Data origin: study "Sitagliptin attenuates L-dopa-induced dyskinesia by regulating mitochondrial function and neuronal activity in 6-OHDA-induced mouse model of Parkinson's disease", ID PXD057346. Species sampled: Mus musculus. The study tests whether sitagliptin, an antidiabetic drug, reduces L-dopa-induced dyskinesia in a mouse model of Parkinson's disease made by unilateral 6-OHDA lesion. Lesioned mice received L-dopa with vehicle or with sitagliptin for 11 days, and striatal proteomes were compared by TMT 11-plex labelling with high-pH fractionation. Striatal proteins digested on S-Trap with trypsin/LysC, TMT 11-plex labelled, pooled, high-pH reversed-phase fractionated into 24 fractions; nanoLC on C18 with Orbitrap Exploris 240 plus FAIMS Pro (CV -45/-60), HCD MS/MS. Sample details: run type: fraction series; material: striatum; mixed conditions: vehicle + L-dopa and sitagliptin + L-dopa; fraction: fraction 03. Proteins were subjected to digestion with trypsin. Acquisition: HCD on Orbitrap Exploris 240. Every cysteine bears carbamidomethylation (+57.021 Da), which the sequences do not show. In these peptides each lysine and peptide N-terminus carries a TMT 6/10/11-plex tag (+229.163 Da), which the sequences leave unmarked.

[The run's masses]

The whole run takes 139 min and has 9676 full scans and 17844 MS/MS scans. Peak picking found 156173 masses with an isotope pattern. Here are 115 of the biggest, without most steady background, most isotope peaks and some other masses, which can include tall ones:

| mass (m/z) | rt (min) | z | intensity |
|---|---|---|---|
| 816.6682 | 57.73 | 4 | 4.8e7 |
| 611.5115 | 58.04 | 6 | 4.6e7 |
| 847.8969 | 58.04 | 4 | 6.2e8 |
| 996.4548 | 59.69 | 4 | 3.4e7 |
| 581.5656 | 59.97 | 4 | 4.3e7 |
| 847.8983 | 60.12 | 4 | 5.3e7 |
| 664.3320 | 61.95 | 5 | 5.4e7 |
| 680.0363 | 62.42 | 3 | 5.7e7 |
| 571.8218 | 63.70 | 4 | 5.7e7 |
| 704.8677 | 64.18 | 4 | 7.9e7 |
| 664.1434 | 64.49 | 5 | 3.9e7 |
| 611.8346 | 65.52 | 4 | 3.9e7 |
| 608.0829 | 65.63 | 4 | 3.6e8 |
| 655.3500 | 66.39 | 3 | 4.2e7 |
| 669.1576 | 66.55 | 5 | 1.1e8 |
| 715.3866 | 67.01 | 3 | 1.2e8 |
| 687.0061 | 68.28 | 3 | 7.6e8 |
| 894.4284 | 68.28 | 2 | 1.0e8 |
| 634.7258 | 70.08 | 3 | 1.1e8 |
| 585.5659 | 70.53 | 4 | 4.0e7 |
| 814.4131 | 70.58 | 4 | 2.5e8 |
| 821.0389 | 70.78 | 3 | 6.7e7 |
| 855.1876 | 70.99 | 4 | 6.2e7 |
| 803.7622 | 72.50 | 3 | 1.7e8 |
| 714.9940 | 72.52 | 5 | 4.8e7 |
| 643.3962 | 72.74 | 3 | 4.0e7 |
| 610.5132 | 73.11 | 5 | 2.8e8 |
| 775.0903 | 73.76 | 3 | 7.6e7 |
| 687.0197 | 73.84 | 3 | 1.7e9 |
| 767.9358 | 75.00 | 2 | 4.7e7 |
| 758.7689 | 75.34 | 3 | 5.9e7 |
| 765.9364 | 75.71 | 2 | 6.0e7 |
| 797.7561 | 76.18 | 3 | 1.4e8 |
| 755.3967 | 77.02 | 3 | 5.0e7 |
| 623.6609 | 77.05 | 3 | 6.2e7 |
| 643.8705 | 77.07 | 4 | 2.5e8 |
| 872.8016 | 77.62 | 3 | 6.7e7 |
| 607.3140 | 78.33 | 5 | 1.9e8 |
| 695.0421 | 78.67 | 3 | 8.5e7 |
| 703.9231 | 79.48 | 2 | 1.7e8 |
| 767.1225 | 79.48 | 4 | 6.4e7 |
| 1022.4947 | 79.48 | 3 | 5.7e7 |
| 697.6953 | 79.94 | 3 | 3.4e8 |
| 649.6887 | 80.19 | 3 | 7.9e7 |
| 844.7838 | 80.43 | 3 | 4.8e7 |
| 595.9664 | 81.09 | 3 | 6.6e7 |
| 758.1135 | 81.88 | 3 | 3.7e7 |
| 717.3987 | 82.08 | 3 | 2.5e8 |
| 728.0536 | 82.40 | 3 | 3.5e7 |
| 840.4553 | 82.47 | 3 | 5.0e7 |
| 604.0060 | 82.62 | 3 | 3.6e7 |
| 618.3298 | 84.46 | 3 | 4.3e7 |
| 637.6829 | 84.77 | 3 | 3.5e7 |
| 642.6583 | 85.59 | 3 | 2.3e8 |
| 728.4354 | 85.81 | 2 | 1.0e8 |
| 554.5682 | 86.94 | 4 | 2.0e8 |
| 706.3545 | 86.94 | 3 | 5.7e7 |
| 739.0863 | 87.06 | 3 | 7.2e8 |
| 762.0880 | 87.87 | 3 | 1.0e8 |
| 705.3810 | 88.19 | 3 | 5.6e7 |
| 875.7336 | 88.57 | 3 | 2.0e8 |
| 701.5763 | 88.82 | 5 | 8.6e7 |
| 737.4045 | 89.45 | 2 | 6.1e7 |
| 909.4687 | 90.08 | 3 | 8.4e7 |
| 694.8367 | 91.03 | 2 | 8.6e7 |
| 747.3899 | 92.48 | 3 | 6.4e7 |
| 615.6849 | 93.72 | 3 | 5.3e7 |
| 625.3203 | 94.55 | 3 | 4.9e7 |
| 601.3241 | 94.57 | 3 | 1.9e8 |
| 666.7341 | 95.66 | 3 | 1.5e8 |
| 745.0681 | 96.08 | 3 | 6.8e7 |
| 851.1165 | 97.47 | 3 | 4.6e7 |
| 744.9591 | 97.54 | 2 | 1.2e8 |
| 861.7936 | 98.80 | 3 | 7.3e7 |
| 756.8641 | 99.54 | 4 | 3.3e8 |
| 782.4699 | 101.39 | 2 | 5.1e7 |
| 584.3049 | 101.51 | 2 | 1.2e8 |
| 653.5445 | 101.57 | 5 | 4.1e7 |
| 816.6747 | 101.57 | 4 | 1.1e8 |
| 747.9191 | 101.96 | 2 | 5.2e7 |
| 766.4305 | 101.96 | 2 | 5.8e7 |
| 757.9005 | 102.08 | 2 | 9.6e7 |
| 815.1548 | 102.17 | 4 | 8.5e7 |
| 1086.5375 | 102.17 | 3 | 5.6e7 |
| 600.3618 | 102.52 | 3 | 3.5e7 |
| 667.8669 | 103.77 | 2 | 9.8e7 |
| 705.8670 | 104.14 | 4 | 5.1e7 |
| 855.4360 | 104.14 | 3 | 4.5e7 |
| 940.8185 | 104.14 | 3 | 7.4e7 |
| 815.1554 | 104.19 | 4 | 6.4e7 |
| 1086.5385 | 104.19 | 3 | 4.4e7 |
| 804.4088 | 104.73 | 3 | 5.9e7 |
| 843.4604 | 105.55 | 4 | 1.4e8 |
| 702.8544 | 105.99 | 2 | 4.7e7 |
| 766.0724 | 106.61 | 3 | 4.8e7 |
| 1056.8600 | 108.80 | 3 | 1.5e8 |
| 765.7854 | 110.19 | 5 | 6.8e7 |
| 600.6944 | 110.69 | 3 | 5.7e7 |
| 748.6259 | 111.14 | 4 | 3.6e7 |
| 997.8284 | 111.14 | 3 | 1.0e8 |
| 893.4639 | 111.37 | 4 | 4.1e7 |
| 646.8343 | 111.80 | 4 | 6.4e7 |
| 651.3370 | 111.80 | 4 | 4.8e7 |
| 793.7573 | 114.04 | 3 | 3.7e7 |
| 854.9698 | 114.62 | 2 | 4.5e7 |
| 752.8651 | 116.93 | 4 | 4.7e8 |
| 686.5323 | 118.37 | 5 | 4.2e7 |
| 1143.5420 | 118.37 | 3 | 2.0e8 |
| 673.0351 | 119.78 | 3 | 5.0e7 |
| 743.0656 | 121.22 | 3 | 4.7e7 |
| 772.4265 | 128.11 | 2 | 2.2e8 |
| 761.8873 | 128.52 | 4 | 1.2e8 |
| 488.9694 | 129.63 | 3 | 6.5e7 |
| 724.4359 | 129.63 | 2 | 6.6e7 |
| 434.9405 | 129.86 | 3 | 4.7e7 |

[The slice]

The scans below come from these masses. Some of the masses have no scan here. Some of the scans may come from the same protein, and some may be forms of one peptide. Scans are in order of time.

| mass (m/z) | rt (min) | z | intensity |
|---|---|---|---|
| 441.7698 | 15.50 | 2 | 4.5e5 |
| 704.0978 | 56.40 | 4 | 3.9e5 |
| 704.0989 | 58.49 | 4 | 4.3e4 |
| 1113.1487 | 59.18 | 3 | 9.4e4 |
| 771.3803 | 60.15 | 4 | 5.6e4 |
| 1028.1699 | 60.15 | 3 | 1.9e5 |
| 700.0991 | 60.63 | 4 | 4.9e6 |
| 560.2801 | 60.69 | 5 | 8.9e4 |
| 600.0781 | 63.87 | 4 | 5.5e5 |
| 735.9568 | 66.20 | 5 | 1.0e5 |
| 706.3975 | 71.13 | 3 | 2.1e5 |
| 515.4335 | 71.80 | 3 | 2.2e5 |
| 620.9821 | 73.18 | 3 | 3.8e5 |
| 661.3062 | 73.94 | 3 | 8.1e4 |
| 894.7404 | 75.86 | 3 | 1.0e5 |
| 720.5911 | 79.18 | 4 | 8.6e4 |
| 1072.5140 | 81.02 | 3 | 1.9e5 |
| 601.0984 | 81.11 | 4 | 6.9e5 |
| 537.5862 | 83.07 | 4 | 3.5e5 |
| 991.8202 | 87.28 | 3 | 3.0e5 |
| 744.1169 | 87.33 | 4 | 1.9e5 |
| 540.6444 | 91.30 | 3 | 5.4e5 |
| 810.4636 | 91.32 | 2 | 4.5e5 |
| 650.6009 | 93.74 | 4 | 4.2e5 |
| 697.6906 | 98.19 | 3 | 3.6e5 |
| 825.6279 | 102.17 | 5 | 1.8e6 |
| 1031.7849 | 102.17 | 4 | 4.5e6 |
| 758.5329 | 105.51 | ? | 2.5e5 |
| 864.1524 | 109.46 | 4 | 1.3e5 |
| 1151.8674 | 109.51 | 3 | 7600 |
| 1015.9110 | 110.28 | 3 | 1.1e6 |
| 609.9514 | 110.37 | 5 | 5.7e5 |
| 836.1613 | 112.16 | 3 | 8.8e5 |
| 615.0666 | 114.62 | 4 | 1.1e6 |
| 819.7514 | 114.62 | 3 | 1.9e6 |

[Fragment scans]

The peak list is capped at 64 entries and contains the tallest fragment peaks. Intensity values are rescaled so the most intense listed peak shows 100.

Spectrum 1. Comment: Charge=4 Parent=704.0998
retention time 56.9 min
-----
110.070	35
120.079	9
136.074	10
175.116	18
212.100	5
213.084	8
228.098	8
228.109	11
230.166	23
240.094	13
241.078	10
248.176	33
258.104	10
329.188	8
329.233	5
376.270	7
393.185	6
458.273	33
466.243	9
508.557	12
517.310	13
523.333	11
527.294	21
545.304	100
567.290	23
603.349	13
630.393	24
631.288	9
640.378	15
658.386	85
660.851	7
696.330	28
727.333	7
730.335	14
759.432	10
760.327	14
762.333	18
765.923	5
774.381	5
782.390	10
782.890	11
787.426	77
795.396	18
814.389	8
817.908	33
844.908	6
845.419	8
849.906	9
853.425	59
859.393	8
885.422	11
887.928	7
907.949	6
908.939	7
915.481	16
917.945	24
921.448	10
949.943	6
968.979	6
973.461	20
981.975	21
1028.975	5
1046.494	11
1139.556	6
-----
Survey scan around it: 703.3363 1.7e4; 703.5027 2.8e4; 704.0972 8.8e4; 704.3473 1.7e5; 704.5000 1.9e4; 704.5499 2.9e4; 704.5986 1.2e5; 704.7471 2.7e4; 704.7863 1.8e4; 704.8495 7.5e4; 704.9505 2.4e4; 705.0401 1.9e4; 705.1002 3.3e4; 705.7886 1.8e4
Fragment assignments: y1 +R (175.116), y3 +M[Oxidation]A (393.185), y5 +TH (631.288), y6 +E (760.327), y7 +V (859.393), y13++ (814.389), y14++ +A (849.906), y15++ +A (885.422), y16++ +E (949.943), b1 +V (329.233), b2 +E (458.273), b3 +S (545.304), b4 +L (658.386), b5 +E (787.426), b6 +Q (915.481), b14++ (921.448), y3-CH4SO (329.188), y4-CH4SO (466.243), y5-CH4SO (567.290), y6-CH4SO (696.330), y7-CH4SO (795.396), y13-CH4SO++ (782.390), y14-CH4SO++ (817.908), y15-CH4SO++ (853.425), y16-CH4SO++ (917.945), b3-H2O (527.294), b4-H2O (640.378), b15-H2O++ (968.979), a3 (517.310), a4 (630.393), a5 (759.432), internal EQ-H2O (240.094), internal EQ (258.104), imm H (110.070), cleaved tag (230.166), y13-CH4SO++ 13C (782.890)
Candidates:
  VESLEQEAANERQQLVETHM[Oxidation]AR: 0.99

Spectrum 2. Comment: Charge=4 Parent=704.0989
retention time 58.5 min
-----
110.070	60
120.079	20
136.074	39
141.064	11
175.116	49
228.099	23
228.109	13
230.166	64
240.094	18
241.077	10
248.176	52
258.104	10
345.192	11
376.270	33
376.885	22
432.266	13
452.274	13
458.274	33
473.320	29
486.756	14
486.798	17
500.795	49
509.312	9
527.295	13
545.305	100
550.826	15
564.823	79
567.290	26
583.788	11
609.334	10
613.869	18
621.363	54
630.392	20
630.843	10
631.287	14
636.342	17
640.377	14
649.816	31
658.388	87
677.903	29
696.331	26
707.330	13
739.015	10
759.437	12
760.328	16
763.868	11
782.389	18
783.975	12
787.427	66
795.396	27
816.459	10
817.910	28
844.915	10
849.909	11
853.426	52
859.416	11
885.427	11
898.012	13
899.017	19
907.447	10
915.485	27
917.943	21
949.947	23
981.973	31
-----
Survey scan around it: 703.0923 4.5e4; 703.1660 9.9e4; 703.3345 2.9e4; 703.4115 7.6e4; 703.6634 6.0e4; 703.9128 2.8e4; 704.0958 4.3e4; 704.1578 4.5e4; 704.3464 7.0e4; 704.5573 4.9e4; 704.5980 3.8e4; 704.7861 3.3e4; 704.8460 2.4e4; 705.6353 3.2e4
The same precursor as scan 1, but 2 min later. Shared peaks include scan 1's b5, b6, y1, y5, y6, y14++, y15++ and y16++.
Fragment assignments: y1 +R (175.116), y5 (631.287), y6 +E (760.328), y14++ (849.909), y15++ +A (885.427), y16++ +E (949.947), b2 +VE (458.274), b3 +S (545.305), b4 +L (658.388), b5 +E (787.427), b6 +Q (915.485), y5-CH4SO (567.290), y6-CH4SO (696.331), y7-CH4SO (795.396), y14-CH4SO++ (817.910), y15-CH4SO++ (853.426), y16-CH4SO++ (917.943), b3-H2O (527.295), b4-H2O (640.377), a4 (630.392), a5 (759.437), imm H (110.070), cleaved tag (230.166)
Candidates:
  VESLEQEAANERQQLVETHM[Oxidation]AR: 0.99

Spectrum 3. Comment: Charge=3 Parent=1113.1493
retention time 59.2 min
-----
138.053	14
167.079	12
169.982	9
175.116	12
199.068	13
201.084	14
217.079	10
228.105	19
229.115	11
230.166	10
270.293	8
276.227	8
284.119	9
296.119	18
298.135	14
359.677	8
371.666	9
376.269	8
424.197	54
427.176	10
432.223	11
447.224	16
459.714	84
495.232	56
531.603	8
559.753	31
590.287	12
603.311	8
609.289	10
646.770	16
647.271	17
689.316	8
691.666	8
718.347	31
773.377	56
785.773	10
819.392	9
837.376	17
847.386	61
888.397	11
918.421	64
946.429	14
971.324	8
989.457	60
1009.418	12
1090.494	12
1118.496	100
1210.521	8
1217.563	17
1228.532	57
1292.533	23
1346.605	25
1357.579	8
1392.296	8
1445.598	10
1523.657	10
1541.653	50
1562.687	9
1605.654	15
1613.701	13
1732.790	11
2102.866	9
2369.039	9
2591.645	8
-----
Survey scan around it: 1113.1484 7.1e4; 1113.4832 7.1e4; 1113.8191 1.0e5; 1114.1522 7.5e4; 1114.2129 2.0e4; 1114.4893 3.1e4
Fragment assignments: y1 +R (175.116), y4 +NAS (447.224), y8 (837.376), y10 +GD (1009.418), y13 +PGE (1292.533), y13++ (646.770), y16 +PSE (1605.654), y24++ (1210.521), b2 +SD (432.223), b4 +GT (590.287), b5 +Q (718.347), b6 +E (847.386), b7 +A (918.421), b8 +A (989.457), b9 +E (1118.496), b10 +V (1217.563), b11 +E (1346.605), b13 +SE (1562.687), b15 +VA (1732.790), y8-CH4SO (773.377), y9-CH4SO (888.397), y13-CH4SO (1228.532), y14-CH4SO (1357.579), y16-CH4SO (1541.653), y21-H2O (2102.866), a6 (819.392), internal ES-H2O (199.068), internal EA (201.084), internal ES (217.079), internal EV (229.115), internal EPG (284.119), cleaved tag (230.166), y13++ 13C (647.271)
Candidates:
  SDGTQEAAEVESEVAPSEPGEGDGSM[Oxidation]VNASR: 0.99

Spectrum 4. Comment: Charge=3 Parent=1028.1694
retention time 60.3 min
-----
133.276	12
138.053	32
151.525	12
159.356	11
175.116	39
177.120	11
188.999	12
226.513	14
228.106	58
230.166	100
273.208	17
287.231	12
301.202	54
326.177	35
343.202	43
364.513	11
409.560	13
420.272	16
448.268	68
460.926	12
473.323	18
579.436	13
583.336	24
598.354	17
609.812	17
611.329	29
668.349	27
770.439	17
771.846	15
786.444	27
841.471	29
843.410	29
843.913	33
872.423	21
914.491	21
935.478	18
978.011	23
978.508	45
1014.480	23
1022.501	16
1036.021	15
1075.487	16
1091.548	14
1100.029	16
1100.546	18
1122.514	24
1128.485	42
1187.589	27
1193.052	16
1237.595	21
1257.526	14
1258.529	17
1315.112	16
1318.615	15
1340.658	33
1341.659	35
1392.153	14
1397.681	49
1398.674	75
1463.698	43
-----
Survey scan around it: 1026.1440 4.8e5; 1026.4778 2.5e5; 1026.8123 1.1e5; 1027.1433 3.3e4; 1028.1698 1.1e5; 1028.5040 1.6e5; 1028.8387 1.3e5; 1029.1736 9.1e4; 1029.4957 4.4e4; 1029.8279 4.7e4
Fragment assignments: y1 +R (175.116), y3 +PA (343.202), y6 +AAL (598.354), y8 +AT (770.439), y9 +A (841.471), y14 (1340.658), y15 +G (1397.681), y18++ +EAK (978.011), y20++ +ED (1100.029), b1 +A (301.202), b2 +F (448.268), b3 +Y (611.329), b4 +G (668.349), b8 (1128.485), b9 +E (1257.526), b11++ +AK (843.410), y3-NH3 (326.177), a1 (273.208), a2 (420.272), a3 (583.336), cleaved tag (230.166), b11++ 13C (843.913), y18++ 13C (978.508), b9 13C (1258.529), y14 13C (1341.659), y15 13C (1398.674)
Candidates:
  AFYGSEEDEAKGPGSEEAATAALPAR: 0.90

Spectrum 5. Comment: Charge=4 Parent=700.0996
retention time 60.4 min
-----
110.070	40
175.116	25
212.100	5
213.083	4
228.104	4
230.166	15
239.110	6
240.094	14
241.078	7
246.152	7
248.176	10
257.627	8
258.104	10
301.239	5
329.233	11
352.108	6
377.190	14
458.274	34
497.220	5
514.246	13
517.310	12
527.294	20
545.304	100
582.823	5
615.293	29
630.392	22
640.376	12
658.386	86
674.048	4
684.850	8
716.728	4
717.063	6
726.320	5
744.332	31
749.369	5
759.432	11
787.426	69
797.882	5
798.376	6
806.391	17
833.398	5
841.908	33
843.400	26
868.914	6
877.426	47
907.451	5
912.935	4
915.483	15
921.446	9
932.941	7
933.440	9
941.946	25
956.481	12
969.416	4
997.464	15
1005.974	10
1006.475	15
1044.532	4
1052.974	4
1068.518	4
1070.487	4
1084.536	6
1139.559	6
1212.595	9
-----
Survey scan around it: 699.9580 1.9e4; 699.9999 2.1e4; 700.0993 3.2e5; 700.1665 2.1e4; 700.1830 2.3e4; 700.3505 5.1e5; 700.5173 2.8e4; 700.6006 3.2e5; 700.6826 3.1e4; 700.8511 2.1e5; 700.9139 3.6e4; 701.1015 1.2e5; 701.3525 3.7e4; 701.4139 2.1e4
Compared with scan 2, this peptide measures about 16.00 Da lighter. The peaks in common include that scan's b2, b3, b4, b5, b6 and y1. Moved by the same mass, divided by the ion's charge: that scan's y5 to 615.293, y6 to 744.332, y14++ to 841.908, y15++ to 877.426, y16++ to 941.946.
Fragment assignments: y1 +R (175.116), y2 +A (246.152), y3 +M (377.190), y4 +H (514.246), y4++ (257.627), y5 +T (615.293), y6 +E (744.332), y7 +V (843.400), y8 +L (956.481), y9 +Q (1084.536), y10 +Q (1212.595), y11++ +R (684.850), y12++ +E (749.369), y13++ +N (806.391), y14++ +A (841.908), y15++ +A (877.426), y16++ +E (941.946), y17++ +Q (1005.974), y18++ +E (1070.487), b1 +V (329.233), b2 +E (458.274), b3 +S (545.304), b4 +L (658.386), b5 +E (787.426), b6 +Q (915.483), b7 +E (1044.532), b14++ (921.446), y4-NH3 (497.220), y6-H2O (726.320), y13-NH3++ (797.882), y14-NH3++ (833.398), y15-NH3++ (868.914), y16-H2O++ (932.941), y16-NH3++ (933.440), y17-NH3++ (997.464), b3-H2O (527.294), b4-H2O (640.376), b14-NH3++ (912.935), a1 (301.239), a3 (517.310), a4 (630.392), a5 (759.432), internal TH (239.110), internal EQ-H2O (240.094), internal EQ (258.104), imm H (110.070), cleaved tag (230.166), y13-NH3++ 13C (798.376), y17++ 13C (1006.475)
Candidates:
  VESLEQEAANERQQLVETHMAR: 0.99

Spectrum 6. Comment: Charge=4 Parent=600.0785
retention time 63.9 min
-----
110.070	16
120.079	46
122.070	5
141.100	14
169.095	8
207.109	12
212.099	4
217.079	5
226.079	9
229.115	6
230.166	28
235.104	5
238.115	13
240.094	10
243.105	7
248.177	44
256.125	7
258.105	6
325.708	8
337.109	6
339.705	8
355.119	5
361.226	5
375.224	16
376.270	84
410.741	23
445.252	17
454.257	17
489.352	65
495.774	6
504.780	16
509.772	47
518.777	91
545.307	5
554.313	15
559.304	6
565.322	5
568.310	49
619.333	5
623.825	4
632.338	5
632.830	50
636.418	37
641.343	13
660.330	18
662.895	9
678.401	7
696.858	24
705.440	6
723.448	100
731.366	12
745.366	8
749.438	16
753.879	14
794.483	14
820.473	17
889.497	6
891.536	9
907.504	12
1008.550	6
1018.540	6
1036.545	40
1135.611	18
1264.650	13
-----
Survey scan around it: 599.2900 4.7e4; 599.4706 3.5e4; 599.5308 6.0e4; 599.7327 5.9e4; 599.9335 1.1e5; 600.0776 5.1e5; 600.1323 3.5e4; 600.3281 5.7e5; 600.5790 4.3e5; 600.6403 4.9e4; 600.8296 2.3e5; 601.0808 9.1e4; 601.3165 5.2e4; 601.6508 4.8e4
Fragment assignments: y9++ (662.895), b3 +DLS (545.307), b4 +D (660.330), b5 +A (731.366), y16-NH3++ (1018.540), imm H (110.070), imm F (120.079)
Candidates:
  DLSDAQDVAFVQLHKPR: 0.55

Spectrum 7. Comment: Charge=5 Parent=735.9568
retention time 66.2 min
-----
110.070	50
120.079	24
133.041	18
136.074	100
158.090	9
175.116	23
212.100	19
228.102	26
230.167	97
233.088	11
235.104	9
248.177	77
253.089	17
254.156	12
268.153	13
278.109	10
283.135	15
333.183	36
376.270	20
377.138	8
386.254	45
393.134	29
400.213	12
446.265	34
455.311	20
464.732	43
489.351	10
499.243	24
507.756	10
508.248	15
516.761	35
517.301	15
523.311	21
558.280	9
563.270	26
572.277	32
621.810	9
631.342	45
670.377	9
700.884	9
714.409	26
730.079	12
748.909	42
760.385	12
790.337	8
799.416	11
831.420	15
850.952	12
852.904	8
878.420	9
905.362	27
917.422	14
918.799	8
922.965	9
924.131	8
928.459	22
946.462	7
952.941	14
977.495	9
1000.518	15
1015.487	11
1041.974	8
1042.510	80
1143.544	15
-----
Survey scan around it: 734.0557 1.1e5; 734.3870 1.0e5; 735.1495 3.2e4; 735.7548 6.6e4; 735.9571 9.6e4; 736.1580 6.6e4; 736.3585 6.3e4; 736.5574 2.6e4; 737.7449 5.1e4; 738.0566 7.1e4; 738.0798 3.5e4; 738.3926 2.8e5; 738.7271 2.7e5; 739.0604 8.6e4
Fragment assignments: y1 +R (175.116), y3 +SA (333.183), y4 +I (446.265), y5 +A (517.301), y6 +N (631.342), y7 +E (760.385), y8 +A (831.420), y10 +PN (1042.510), y12++ +PK (748.909), b12++ (852.904), b13++ +E (917.422), b14++ +A (952.941), b18+++ (878.420), y1-NH3 (158.090), internal NP (212.100), internal HD (253.089), internal PNA (283.135), internal NDF (377.138), internal PK (455.311), imm H (110.070), imm F (120.079), imm C(cam) (133.041), imm Y (136.074), cleaved tag (230.167)
Candidates:
  YNDFLHDPLSLCEACNPKPNAENAISAR at M+1: 0.80
  YNDFLHDPLSLCEACN[Deamidated]PKPNAENAISAR: 0.10
The extra dalton could be deamidation or an isotope peak.

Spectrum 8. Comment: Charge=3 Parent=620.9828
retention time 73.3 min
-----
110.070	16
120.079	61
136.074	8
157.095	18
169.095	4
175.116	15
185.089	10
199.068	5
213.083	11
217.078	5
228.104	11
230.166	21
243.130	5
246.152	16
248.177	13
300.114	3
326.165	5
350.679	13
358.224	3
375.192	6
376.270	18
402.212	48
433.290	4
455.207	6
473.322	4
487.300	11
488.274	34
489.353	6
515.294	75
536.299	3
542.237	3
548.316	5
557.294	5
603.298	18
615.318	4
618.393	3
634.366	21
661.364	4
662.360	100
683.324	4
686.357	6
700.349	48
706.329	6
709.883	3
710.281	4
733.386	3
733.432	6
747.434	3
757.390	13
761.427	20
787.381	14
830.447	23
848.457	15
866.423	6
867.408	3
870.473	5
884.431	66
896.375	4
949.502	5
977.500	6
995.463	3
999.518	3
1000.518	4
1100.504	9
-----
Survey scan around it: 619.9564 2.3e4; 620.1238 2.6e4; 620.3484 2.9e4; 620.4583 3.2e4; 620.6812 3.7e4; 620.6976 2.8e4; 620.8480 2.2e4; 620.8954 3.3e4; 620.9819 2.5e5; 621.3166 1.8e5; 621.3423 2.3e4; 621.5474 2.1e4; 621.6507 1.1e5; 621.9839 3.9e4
Fragment assignments: y1 +R (175.116), y2 +A (246.152), y3 +E (375.192), y4 +L (488.274), y5 +D (603.298), y6 +P (700.349), y6++ (350.679), y7 +S (787.381), y8 +P (884.431), y10 +SE (1100.504), b2 +GD (402.212), b3 +I (515.294), b4 +F (662.360), b5 +V (761.427), b6 +S (848.457), b7 +E (977.500), y6-NH3 (683.324), y8-H2O (866.423), y8-NH3 (867.408), y9-H2O (995.463), y10-NH3++ (542.237), b6-H2O (830.447), a3 (487.300), a4 (634.366), a5 (733.432), a7 (949.502), internal PS-CO (157.095), internal PS (185.089), internal SE-H2O (199.068), internal PD (213.083), internal SE (217.078), internal LE (243.130), internal SPD (300.114), internal PDL (326.165), internal PDLE (455.207), imm F (120.079), cleaved tag (230.166)
Candidates:
  GDIFVSEPSPDLEAR: 0.99

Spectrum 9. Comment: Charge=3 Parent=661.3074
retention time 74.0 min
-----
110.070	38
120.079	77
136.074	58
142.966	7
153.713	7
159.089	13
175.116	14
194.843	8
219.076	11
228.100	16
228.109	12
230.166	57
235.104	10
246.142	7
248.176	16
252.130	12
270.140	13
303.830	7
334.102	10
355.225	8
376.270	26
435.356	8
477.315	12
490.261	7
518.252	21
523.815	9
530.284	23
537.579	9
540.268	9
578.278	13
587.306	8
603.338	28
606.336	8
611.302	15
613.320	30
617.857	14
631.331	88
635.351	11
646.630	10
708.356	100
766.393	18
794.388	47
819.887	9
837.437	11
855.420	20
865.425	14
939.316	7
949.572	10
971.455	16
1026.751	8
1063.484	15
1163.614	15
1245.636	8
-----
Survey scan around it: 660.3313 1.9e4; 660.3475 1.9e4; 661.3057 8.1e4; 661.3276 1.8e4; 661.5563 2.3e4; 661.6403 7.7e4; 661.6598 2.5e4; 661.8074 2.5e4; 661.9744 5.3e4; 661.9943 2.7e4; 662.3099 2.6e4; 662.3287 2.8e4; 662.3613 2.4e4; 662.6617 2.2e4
Fragment assignments: y1 +R (175.116), y4 +TYT (540.268), y5 +A (611.302), y6 +P (708.356), y7 +F (855.420), b3 +GGW (530.284), b4 +T (631.331), b5 +Y (794.388), b6 +A (865.425), b4-H2O (613.320), b8-CH4SO (1063.484), a4 (603.338), a5 (766.393), a6 (837.437), internal AM[Oxidation] (219.076), internal YA (235.104), internal PAT-H2O (252.130), internal PAT (270.140), internal AM[Oxidation]D (334.102), imm F (120.079), imm Y (136.074), imm W (159.089), cleaved tag (230.166)
Candidates:
  GGWTYAM[Oxidation]DFPATYTR: 0.99

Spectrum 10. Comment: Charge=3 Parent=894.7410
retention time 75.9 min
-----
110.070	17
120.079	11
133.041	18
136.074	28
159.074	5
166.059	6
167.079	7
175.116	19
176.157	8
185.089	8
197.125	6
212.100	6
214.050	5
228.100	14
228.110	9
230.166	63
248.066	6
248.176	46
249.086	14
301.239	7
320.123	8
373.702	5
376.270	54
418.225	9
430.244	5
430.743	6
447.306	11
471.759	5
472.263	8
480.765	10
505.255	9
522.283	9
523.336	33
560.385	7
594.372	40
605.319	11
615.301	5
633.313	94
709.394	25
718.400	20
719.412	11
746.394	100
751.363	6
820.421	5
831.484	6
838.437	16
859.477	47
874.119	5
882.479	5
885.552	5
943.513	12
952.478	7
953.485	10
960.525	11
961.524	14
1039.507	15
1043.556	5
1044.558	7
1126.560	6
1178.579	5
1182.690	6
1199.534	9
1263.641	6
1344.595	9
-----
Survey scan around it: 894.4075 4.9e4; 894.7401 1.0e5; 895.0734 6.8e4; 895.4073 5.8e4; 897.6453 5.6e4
Fragment assignments: y1 +K (376.270), y2 +F (523.336), y3 +A (594.372), y4 +N[Deamidated] (709.394), y5 +E (838.437), y6 +N (952.478), y7 +S (1039.507), y8 +C (1199.534), b2 +GM (418.225), b3 +S (505.255), b4 +Q (633.313), b5 +L (746.394), b6 +I (859.477), b7 +T (960.525), y5-H2O (820.421), b4-H2O (615.301), b8-CH4SO (1043.556), a4 (605.319), a5 (718.400), a6 (831.484), internal SC (248.066), internal TM[Oxidation] (249.086), internal TM[Oxidation]A (320.123), imm F (120.079), imm C(cam) (133.041), cleaved tag (230.166), y6 13C (953.485), b7 13C (961.524), b8-CH4SO 13C (1044.558)
Candidates:
  GMSQLITM[Oxidation]ACGSCSNEN[Deamidated]AFK at M+1: 0.90

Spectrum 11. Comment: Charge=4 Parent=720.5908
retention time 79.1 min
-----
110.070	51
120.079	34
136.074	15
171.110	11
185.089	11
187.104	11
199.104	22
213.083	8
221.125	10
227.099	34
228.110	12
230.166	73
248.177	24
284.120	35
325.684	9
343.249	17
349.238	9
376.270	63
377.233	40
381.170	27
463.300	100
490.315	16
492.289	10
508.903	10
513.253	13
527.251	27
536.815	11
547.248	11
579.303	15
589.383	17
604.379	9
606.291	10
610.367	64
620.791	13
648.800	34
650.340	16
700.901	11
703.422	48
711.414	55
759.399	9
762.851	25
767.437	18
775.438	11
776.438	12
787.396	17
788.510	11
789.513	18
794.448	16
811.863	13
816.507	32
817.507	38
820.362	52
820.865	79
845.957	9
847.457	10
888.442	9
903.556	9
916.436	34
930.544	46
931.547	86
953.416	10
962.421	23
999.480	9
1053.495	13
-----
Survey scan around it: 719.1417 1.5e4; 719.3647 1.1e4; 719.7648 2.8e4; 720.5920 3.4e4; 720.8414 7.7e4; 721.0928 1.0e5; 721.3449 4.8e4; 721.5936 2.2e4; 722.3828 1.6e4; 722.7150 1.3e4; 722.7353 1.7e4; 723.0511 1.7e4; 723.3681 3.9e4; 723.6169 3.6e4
Fragment assignments: y1 +K (376.270), y2 +S (463.300), y3 +F (610.367), y4 +T (711.414), b1 +F (377.233), b2 +W[Oxidation] (579.303), b3 +A (650.340), b4 +H (787.396), b5 +E (916.436), b6 +H (1053.495), b6++ (527.251), b8++ +WG (648.800), b10++ +LD (762.851), b10+++ (508.903), b11++ +D (820.362), b11+++ (547.248), y5-CH4SO (794.448), a1 (349.238), a4 (759.399), a5 (888.442), internal GL (171.110), internal DP-CO (185.089), internal DP (213.083), internal DPA (284.120), imm H (110.070), imm F (120.079), cleaved tag (230.166), b11++ 13C (820.865)
Candidates:
  FW[Oxidation]AHEHWGLDDPADVM[Oxidation]TFSK: 0.90

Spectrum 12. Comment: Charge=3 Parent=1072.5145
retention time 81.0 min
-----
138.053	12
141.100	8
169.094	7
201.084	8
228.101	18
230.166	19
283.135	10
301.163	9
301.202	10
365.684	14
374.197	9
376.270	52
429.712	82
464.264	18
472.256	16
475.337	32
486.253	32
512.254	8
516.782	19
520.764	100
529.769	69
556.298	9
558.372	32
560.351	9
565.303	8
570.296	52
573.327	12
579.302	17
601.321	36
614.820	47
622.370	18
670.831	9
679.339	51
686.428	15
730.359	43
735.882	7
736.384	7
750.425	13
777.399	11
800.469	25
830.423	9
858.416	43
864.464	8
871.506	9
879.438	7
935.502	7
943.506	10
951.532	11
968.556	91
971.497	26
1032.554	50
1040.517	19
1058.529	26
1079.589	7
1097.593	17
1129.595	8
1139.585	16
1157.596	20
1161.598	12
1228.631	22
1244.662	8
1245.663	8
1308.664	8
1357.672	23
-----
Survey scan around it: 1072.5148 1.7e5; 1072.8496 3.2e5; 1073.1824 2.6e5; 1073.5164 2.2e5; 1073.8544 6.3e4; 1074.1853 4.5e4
Fragment assignments: y1 +K (376.270), y2 +V (475.337), b1 +A (301.202), b2 +Y (464.264), b3 +H (601.321), b3++ (301.163), b4 +E (730.359), b4++ (365.684), b5 +Q (858.416), b5++ (429.712), b6 +L (971.497), b6++ (486.253), b7 +S (1058.529), b7++ (529.769), b8 +V (1157.596), b8++ (579.302), b9 +A (1228.631), b9++ (614.820), b10 +E (1357.672), b10++ (679.339), b11++ +I (735.882), b7-H2O (1040.517), b7-H2O++ (520.764), b8-H2O (1139.585), b8-H2O++ (570.296), b10-NH3++ (670.831), b12-H2O++ (777.399), a3 (573.327), a5 (830.423), a6 (943.506), a8 (1129.595), internal AE (201.084), cleaved tag (230.166), b11++ 13C (736.384)
Candidates:
  AYHEQLSVAEITSSCFEPN[Deamidated]SQMVK at M+1: 0.50
  AYHEQLSVAEITSSCFEPNSQ[Deamidated]MVK at M+1: 0.30

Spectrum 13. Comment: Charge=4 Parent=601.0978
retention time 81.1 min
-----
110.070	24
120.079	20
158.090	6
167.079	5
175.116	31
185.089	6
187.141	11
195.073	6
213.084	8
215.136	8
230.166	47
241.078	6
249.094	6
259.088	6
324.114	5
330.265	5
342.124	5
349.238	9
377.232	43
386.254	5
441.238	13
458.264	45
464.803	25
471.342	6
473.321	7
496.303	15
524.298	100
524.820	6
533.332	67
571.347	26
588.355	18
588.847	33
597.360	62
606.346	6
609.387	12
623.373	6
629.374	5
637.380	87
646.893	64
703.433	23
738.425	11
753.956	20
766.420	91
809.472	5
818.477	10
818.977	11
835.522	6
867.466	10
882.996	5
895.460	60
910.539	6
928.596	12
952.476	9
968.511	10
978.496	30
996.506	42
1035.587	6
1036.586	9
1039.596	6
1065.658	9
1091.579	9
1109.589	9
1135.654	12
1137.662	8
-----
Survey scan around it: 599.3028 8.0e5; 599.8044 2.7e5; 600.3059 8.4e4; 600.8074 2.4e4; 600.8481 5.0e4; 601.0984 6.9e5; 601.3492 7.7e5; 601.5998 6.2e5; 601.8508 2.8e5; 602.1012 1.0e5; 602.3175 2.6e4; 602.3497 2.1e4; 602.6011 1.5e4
Fragment assignments: y1 +R (175.116), y4 +PSV (458.264), y5 +L (571.347), y6 +K (928.596), y6++ (464.803), y7 +H (1065.658), y7++ (533.332), y8++ +Q (597.360), y9++ +V (646.893), y10++ +L (703.433), y11++ +T (753.956), y12++ +E (818.477), y13++ +E (882.996), b1 +F (377.232), b2 +F (524.298), b3 +L (637.380), b4 +E (766.420), b5 +E (895.460), b6 +T (996.506), b7 +L (1109.589), y1-NH3 (158.090), y4-NH3 (441.238), y7-NH3++ (524.820), y8-H2O++ (588.355), y8-NH3++ (588.847), y12-H2O++ (809.472), b6-H2O (978.496), b7-H2O (1091.579), a1 (349.238), a2 (496.303), a3 (609.387), a4 (738.425), a5 (867.466), a6 (968.511), internal PS-H2O (167.079), internal PS (185.089), internal TL-CO (187.141), internal TL (215.136), internal EE-H2O (241.078), internal EE (259.088), internal KL (471.342), internal QHK (623.373), imm H (110.070), imm F (120.079), cleaved tag (230.166), y12++ 13C (818.977)
Candidates:
  FFLEETLVQHKLPSVR: 0.99

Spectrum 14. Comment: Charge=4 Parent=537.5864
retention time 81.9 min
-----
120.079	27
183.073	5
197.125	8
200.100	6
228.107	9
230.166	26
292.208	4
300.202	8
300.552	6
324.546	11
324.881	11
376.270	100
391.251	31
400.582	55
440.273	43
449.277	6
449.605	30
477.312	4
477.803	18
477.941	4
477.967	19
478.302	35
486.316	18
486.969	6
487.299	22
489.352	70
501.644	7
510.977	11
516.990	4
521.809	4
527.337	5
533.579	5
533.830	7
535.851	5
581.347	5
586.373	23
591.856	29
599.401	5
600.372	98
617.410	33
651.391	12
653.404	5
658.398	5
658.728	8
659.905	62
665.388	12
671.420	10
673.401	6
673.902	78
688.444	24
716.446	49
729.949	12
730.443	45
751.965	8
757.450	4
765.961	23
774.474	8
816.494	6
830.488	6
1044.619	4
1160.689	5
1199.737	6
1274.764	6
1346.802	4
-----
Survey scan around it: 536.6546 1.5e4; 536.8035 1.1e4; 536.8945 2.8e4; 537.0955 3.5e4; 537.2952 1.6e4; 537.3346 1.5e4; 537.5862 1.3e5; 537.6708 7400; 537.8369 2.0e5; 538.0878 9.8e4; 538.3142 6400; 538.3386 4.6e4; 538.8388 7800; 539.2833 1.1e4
Fragment assignments: y1 +K (376.270), y2 +L (489.352), y3 +Q (617.410), y4 +A (688.444), b4++ (486.316), b4+++ (324.546), b5++ +V (535.851), b6 +E (1199.737), b6++ (600.372), b6+++ (400.582), b7 +F (1346.802), b7++ (673.902), b7+++ (449.605), b8++ +L (730.443), b8+++ (487.299), b9++ +A (765.961), b9+++ (510.977), y3-H2O (599.401), y4-NH3 (671.420), b4-H2O++ (477.312), b4-NH3++ (477.803), b5-NH3++ (527.337), b6-NH3++ (591.856), b7-NH3++ (665.388), b9-NH3++ (757.450), parent+++ (716.446), internal AQ (200.100), imm F (120.079), cleaved tag (230.166), b4+++ 13C (324.881)
Candidates:
  LKRDVEFLAQLK: 0.99

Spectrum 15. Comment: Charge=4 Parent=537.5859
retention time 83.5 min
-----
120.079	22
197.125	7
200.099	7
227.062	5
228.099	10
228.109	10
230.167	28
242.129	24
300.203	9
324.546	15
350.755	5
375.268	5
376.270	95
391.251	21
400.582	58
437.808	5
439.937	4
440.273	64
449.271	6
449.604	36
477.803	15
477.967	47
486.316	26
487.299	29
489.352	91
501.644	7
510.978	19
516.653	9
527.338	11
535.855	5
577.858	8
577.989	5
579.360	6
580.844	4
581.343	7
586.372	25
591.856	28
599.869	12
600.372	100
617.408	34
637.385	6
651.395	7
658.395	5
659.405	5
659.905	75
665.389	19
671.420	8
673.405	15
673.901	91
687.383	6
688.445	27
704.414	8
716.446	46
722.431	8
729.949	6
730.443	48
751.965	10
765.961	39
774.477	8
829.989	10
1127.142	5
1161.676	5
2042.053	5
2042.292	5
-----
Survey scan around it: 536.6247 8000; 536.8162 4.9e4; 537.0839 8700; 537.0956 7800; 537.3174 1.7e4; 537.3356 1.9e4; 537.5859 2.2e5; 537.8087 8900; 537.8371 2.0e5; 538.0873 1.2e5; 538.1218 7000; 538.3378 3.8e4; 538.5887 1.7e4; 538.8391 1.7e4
The same precursor as scan 14, but 2 min later. The peaks in common include scan 14's b8++, b8+++, b9++, b9+++, y1, y2, y3 and y4.
Fragment assignments: y1 +K (376.270), y2 +L (489.352), y3 +Q (617.408), y4 +A (688.445), b2++ +LK (350.755), b4++ +RD (486.316), b4+++ (324.546), b6++ +VE (600.372), b6+++ (400.582), b7++ +F (673.901), b7+++ (449.604), b8++ +L (730.443), b8+++ (487.299), b9++ +A (765.961), b9+++ (510.978), b10++ +Q (829.989), y4-NH3 (671.420), b4-NH3++ (477.803), b5-NH3++ (527.338), b6-NH3++ (591.856), b7-NH3++ (665.389), parent+++ (716.446), internal AQ (200.099), imm F (120.079), cleaved tag (230.167)
Candidates:
  LKRDVEFLAQLK: 0.99

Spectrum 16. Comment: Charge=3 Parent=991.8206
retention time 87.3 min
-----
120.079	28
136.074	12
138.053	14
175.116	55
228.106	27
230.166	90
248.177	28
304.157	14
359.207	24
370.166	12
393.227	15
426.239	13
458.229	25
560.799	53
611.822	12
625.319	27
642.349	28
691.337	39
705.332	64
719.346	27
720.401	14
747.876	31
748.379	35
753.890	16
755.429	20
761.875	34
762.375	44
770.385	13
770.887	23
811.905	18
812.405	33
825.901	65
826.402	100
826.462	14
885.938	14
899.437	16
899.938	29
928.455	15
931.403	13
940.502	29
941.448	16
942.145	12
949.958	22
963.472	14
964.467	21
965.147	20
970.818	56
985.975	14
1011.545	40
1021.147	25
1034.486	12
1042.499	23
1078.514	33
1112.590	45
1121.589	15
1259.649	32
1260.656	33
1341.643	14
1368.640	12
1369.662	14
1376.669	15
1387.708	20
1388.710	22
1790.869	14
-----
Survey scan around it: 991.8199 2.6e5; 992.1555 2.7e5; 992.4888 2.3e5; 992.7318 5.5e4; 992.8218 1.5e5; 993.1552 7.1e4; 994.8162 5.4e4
Fragment assignments: y1 +R (175.116), y2 +E (304.157), b1 +E (359.207), b6++ (560.799), b7++ +E (625.319), b8++ +C (705.332), b9++ +L (761.875), b10++ +Q (825.901), b11++ +F (899.437), b12++ +T (949.958), b14++ +AN (1042.499), y4-CH4SO (458.229), y6-CH4SO (642.349), y7-CH4SO (755.429), y8-CH4SO (826.462), y9-CH4SO (940.502), y10-CH4SO (1011.545), y11-CH4SO (1112.590), y12-CH4SO (1259.649), y13-CH4SO (1387.708), b12-NH3++ (941.448), imm F (120.079), cleaved tag (230.166), b9++ 13C (762.375), b10++ 13C (826.402), b11++ 13C (899.938), y12-CH4SO 13C (1260.656), y13-CH4SO 13C (1388.710)
Candidates:
  EGMTKDECLQFTANALALAM[Oxidation]ER: 0.99

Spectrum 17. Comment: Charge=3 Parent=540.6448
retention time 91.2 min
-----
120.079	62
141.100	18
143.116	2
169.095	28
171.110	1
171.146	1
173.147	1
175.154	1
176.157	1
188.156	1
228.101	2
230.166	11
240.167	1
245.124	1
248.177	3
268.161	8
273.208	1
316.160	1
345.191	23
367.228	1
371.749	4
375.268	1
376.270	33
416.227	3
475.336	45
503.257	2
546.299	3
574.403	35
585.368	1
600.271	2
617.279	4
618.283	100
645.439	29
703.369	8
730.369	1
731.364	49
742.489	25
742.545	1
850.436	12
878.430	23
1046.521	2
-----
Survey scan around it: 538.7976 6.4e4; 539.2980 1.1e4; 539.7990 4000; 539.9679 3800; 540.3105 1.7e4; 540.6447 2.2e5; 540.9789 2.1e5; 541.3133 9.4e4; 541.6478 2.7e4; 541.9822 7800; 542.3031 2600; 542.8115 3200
Fragment assignments: y1 +K (376.270), y2 +V (475.336), y3 +V (574.403), y4 +A (645.439), y5 +P (742.489), y5++ (371.749), b1 +N[Deamidated] (345.191), b2 +A (416.227), b3 +S (503.257), b4 +D (618.283), b5 +L (731.364), b6 +F (878.430), b8 +PA (1046.521), b4-H2O (600.271), a5 (703.369), a6 (850.436), internal PA-CO (141.100), internal AV-CO (143.116), internal PA (169.095), internal AV (171.110), internal FP (245.124), internal PAV (268.161), internal FPA (316.160), internal PAVV (367.228), imm F (120.079), cleaved tag (230.166)
Candidates:
  N[Deamidated]ASDLFPAVVK: 0.99

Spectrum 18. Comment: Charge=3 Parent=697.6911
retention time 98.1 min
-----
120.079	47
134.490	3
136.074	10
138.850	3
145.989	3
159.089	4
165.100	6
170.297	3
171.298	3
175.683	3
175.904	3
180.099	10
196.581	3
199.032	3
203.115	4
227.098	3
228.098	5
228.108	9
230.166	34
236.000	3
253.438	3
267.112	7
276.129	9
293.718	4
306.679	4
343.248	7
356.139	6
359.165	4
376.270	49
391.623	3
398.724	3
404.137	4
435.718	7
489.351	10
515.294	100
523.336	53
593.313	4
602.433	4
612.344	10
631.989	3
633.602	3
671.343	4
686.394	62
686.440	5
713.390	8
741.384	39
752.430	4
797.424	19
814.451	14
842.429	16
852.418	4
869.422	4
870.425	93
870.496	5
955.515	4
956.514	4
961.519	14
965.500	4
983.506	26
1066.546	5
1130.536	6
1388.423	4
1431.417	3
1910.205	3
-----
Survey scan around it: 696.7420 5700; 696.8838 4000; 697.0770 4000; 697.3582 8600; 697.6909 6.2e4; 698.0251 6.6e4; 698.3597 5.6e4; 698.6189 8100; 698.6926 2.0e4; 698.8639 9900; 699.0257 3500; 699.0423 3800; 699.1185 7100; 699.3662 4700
Fragment assignments: y1 +K (376.270), y2 +F (523.336), y3 +Y (686.394), y4 +Q (814.451), y5 +F (961.519), b1 +L (343.248), b3 +GD (515.294), b4 +P (612.344), b5 +E (741.384), b6 +E (870.425), b7 +L (983.506), b8 +M[Oxidation] (1130.536), y4-NH3 (797.424), b6-H2O (852.418), b7-H2O (965.500), b8-CH4SO (1066.546), a5 (713.390), a6 (842.429), a7 (955.515), internal PE (227.098), internal FQ (276.129), internal PEE (356.139), imm F (120.079), imm Y (136.074), cleaved tag (230.166), a7 13C (956.514)
Candidates:
  LGDPEELM[Oxidation]FQYFK: 0.99

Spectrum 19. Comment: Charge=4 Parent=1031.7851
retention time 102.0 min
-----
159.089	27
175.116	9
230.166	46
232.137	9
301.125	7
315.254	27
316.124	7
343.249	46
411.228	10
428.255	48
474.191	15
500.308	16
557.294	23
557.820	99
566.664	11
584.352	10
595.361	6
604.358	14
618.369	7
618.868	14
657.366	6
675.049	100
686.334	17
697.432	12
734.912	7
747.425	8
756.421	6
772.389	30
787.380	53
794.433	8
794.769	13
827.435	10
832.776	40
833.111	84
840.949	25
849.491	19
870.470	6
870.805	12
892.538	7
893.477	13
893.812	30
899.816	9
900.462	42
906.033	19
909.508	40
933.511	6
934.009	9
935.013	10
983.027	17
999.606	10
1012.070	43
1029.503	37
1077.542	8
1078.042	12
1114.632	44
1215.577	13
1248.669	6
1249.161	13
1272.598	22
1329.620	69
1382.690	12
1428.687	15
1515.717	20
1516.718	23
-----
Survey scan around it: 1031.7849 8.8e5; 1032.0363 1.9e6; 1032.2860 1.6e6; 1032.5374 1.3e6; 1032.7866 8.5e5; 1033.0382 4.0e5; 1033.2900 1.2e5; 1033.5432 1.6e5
Fragment assignments: y1 +R (175.116), y2 +G (232.137), y4 +PV (428.255), y5 +E (557.294), y6 +E (686.334), y7 +T (787.380), y8 +I (900.462), y9 +E (1029.503), y10 +W (1215.577), y11 +G (1272.598), y12 +G (1329.620), y13 +V (1428.687), y14 +S (1515.717), b1 +I (343.249), b5 (999.606), b5++ (500.308), b6 +D (1114.632), b6++ (557.820), b9++ +PKE (849.491), b9+++ (566.664), b10++ +L (906.033), b10+++ (604.358), b12++ +PD (1012.070), b12+++ (675.049), b14+++ +PF (756.421), b15+++ +N (794.433), b16++ +D (1248.669), b16+++ (832.776), b17+++ +L (870.470), y4-NH3 (411.228), a1 (315.254), internal GGW (301.125), internal WE (316.124), internal DPFN (474.191), internal PKE (584.352), internal PSKD (657.366), internal PKEL (697.432), internal PSKDD (772.389), internal PKELPD (909.508), imm W (159.089), cleaved tag (230.166), b15+++ 13C (794.769), b16+++ 13C (833.111), b17+++ 13C (870.805), b16++ 13C (1249.161), y14 13C (1516.718)
Candidates:
  IPSKDDPKELPDPFNDLSVGGWEITEEPVGR: 0.99

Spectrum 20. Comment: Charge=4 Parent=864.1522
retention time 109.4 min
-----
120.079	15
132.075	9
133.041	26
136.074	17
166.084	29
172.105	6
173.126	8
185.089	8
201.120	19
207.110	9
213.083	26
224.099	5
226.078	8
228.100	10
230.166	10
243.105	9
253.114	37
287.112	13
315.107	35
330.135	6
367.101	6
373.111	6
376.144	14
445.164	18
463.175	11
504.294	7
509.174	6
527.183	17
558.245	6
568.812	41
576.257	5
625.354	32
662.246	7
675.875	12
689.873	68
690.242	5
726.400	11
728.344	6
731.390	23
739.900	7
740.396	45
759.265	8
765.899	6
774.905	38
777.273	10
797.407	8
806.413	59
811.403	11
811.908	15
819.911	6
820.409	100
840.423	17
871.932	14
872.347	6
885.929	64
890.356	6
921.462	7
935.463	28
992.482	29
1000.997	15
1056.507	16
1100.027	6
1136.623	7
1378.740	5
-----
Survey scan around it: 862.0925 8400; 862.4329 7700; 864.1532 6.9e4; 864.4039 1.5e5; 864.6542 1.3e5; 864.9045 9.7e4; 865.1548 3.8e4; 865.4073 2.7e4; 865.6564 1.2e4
Fragment assignments: y1 +F (166.084), y2 +S (253.114), b5++ (504.294), b6 +E (1136.623), b6++ (568.812), b7++ +L (625.354), b8 +E (1378.740), b8++ (689.873), b9++ +T (740.396), b10++ +C (820.409), b11++ +M (885.929), b12++ +V (935.463), b13++ +N (992.482), b14++ +Q (1056.507), b15++ +S (1100.027), b9-H2O++ (731.390), b10-H2O++ (811.403), internal SI-CO (173.126), internal SP (185.089), internal SI (201.120), internal PD (213.083), internal NQ (243.105), internal PGC (315.107), internal NQS (330.135), internal CPD (373.111), internal PDY (376.144), internal PDYS (463.175), internal PGCPD (527.183), internal PDYSI (576.257), internal PGCPDY (690.242), imm F (120.079), imm C(cam) (133.041), imm Y (136.074), cleaved tag (230.166), b10-H2O++ 13C (811.908)
Candidates:
  GFSKEELETCMVNQSPGCPDYSILSF: 0.90

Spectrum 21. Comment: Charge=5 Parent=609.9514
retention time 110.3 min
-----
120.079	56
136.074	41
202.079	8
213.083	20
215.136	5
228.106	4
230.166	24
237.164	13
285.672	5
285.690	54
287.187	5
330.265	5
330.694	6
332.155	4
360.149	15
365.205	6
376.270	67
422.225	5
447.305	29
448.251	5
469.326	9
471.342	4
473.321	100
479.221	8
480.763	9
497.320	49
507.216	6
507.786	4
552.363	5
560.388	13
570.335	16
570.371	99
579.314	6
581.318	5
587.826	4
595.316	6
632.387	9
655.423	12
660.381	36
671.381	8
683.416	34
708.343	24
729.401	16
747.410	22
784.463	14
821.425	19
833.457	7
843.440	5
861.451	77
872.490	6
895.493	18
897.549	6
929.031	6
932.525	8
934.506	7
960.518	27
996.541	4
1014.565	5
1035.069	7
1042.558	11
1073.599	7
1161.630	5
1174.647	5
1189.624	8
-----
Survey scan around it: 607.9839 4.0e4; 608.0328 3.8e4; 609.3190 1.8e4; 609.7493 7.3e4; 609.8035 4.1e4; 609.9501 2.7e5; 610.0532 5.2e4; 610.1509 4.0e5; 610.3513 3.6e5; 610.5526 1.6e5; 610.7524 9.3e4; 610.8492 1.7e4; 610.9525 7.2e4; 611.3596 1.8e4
Fragment assignments: y1 +K (376.270), y2 +P (473.321), y2++ (237.164), y3 +P (570.371), y3++ (285.690), b1 +G (287.187), b3 +PL (497.320), b4 +Y (660.381), b5 +S (747.410), b6 +N (861.451), b7 +V (960.518), b8 +L (1073.599), b9 +T (1174.647), b12++ +PDK (872.490), b13++ +I (929.031), b15++ +PD (1035.069), y3-H2O (552.363), b5-H2O (729.401), b6-H2O (843.440), a3 (469.326), a4 (632.387), a6 (833.457), a7 (932.525), internal SN (202.079), internal PD (213.083), internal LT (215.136), internal PDF (360.149), internal KI (471.342), internal PDFF (507.216), internal PDK (570.335), internal TPDK (671.381), internal PDKI (683.416), internal PDKIPD (895.493), imm F (120.079), imm Y (136.074), cleaved tag (230.166)
Candidates:
  GPLYSNVLTPDKIPDFFIPPK: 0.99

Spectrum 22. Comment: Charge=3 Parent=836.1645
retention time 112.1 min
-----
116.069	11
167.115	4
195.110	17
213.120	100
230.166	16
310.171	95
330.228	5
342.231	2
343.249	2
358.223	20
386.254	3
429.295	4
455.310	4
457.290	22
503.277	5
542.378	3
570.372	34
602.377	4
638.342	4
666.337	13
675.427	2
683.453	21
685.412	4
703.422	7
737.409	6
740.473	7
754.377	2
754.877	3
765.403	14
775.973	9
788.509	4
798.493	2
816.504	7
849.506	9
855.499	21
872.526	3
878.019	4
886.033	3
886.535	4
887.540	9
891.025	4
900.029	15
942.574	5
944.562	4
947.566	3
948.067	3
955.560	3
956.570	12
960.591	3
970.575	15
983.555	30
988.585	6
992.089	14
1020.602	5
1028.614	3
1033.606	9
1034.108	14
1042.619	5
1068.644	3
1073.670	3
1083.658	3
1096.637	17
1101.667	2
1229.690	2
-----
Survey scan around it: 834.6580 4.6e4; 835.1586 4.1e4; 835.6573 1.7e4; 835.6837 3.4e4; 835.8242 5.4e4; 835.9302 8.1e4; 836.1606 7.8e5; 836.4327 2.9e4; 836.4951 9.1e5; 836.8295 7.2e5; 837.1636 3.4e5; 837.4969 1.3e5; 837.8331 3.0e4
Fragment assignments: y1 +P (116.069), y2 +P (213.120), y3 +P (310.171), b1 +Q (358.223), b2 +V (457.290), b3 +L (570.372), b4 +L (683.453), b5 +G (740.473), b6 +D (855.499), b7 +Q (983.555), b8 +I (1096.637), b10++ +PK (775.973), b11++ +F (849.506), b12++ +T (900.029), b13++ +I (956.570), b14++ +A (992.089), b15++ +T (1042.619), y2-H2O (195.110), b12-H2O++ (891.025), b13-H2O++ (947.566), b15-H2O++ (1033.606), b15-NH3++ (1034.108), a1 (330.228), a2 (429.295), a3 (542.378), a7 (955.560), a8 (1068.644), internal PK (455.310), internal PKF (602.377), internal PKFT (703.422), internal PKFTI (816.504), internal PKFTIA (887.540), cleaved tag (230.166), b13-H2O++ 13C (948.067)
Candidates:
  QVLLGDQIPKFTIATLPPP: 0.99

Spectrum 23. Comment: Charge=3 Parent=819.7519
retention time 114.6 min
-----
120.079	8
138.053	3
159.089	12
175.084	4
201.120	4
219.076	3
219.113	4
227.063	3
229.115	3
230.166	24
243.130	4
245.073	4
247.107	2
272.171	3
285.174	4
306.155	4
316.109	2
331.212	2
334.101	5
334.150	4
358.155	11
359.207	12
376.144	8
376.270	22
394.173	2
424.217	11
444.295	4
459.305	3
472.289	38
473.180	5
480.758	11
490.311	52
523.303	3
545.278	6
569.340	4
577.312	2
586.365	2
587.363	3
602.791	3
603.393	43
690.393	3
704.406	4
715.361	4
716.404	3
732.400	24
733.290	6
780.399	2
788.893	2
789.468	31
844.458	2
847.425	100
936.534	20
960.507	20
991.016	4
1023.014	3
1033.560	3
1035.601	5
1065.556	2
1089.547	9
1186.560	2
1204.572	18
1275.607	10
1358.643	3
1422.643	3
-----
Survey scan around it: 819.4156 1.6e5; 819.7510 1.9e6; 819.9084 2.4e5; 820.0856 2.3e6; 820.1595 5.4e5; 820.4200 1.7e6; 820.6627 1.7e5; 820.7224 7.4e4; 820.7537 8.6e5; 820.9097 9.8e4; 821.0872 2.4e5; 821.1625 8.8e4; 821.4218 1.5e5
Fragment assignments: y1 +K (376.270), y2 +N (490.311), y3 +I (603.393), y4 +W (789.468), y5 +F (936.534), y6 +V (1035.601), b1 +E (359.207), b2 +L (472.289), b3 +P (569.340), b4 +Y (732.400), b5 +D (847.425), b6 +L (960.507), b7 +E (1089.547), b8 +D (1204.572), b9 +A (1275.607), b10 +M[Oxidation] (1422.643), y3-NH3 (586.365), b8-H2O (1186.560), b10-CH4SO (1358.643), a1 (331.212), a2 (444.295), a4 (704.406), internal DL-CO (201.120), internal AM[Oxidation] (219.076), internal M[Oxidation]V-CO (219.113), internal ED-H2O (227.063), internal DL (229.115), internal LE (243.130), internal ED (245.073), internal M[Oxidation]V (247.107), internal FW-CO (306.155), internal EDA (316.109), internal DAM[Oxidation] (334.101), internal FW (334.150), internal DLE (358.155), internal PYD (376.144), internal M[Oxidation]VF (394.173), internal DLED (473.180), internal PYDLED (733.290), imm F (120.079), imm W (159.089), cleaved tag (230.166)
Candidates:
  ELPYDLEDAM[Oxidation]VFWINK: 0.99

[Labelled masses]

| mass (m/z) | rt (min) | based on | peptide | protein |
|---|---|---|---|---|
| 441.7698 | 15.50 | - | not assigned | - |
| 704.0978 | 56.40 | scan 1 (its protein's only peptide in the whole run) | VESLEQEAANERQQLVETHM[Oxidation]AR | App (rests on one peptide) |
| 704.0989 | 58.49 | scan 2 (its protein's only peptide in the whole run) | VESLEQEAANERQQLVETHM[Oxidation]AR | App (rests on one peptide) |
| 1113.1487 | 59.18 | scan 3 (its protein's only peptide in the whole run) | SDGTQEAAEVESEVAPSEPGEGDGSM[Oxidation]VNASR | Dhx30 (rests on one peptide) |
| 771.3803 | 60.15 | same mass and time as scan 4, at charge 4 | AFYGSEEDEAKGPGSEEAATAALPAR | Ap3b2 |
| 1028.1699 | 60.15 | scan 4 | AFYGSEEDEAKGPGSEEAATAALPAR | Ap3b2 |
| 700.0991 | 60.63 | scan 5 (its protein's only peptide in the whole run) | VESLEQEAANERQQLVETHMAR | App (rests on one peptide) |
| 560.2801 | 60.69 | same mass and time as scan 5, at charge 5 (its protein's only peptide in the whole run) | VESLEQEAANERQQLVETHMAR | App (rests on one peptide) |
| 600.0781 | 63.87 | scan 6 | DLSDAQDVAFVQLHKPR (uncertain) | Camsap1, if the peptide is right |
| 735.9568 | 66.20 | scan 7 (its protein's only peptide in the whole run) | YNDFLHDPLSLCEACNPKPNAENAISAR at M+1 (uncertain) | Plbd2 (rests on one peptide) |
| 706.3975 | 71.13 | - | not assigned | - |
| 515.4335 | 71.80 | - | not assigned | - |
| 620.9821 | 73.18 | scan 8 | GDIFVSEPSPDLEAR | Tecpr1 |
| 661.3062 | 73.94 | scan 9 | GGWTYAM[Oxidation]DFPATYTR | Tecpr1 |
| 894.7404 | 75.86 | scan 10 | GMSQLITM[Oxidation]ACGSCSNEN[Deamidated]AFK at M+1 | Abat |
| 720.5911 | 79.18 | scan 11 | FW[Oxidation]AHEHWGLDDPADVM[Oxidation]TFSK | Abat |
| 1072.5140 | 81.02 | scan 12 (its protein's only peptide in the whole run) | AYHEQLSVAEITSSCFEPN[Deamidated]SQMVK at M+1 (uncertain) | Tuba8 (rests on one peptide) |
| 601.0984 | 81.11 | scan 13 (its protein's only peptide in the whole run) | FFLEETLVQHKLPSVR | Ogfr (rests on one peptide) |
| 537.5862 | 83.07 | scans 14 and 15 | LKRDVEFLAQLK | Pip4k2b |
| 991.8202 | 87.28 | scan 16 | EGMTKDECLQFTANALALAM[Oxidation]ER | Psmb6 |
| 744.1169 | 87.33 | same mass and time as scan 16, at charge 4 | EGMTKDECLQFTANALALAM[Oxidation]ER | Psmb6 |
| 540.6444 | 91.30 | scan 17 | N[Deamidated]ASDLFPAVVK | Ap3b2 |
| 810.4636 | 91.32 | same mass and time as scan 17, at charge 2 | N[Deamidated]ASDLFPAVVK | Ap3b2 |
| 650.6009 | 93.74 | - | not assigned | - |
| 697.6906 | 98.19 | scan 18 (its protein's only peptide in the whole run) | LGDPEELM[Oxidation]FQYFK | Naa25 (rests on one peptide) |
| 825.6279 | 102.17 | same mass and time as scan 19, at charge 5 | IPSKDDPKELPDPFNDLSVGGWEITEEPVGR | Tecpr1 |
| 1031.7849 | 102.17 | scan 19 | IPSKDDPKELPDPFNDLSVGGWEITEEPVGR | Tecpr1 |
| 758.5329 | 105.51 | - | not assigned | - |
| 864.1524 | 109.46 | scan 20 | GFSKEELETCMVNQSPGCPDYSILSF | Abat |
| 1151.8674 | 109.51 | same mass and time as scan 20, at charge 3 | GFSKEELETCMVNQSPGCPDYSILSF | Abat |
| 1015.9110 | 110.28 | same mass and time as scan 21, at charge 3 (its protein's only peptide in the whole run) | GPLYSNVLTPDKIPDFFIPPK | C2cd4c (rests on one peptide) |
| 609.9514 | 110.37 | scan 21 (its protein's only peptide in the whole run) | GPLYSNVLTPDKIPDFFIPPK | C2cd4c (rests on one peptide) |
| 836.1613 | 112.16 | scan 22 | QVLLGDQIPKFTIATLPPP | Psmb6 |
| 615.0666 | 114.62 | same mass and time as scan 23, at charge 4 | ELPYDLEDAM[Oxidation]VFWINK | Camsap1 |
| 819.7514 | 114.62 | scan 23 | ELPYDLEDAM[Oxidation]VFWINK | Camsap1 |

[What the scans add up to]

- Scans 4 and 17: 2 peptides of AP-3 complex subunit beta-2 (Ap3b2, Q9JME5). These scans cover residues 70-80 and 268-293 of its 1082 residues.
- Scans 8, 9 and 19: 3 peptides of Tectonin beta-propeller repeat-containing protein 1 (Tecpr1, Q80VP0). These scans cover residues 136-150, 178-208 and 743-757 of its 1166 residues.
- Scans 10, 11 and 20: 3 peptides of 4-aminobutyrate aminotransferase, mitochondrial (Abat, P61922). These scans cover residues 154-173, 188-213 and 338-357 of its 500 residues.
- Scans 16 and 22: 2 peptides of Proteasome subunit beta type-6 (Psmb6, Q60692). These scans cover residues 178-199 and 220-238 of its 238 residues.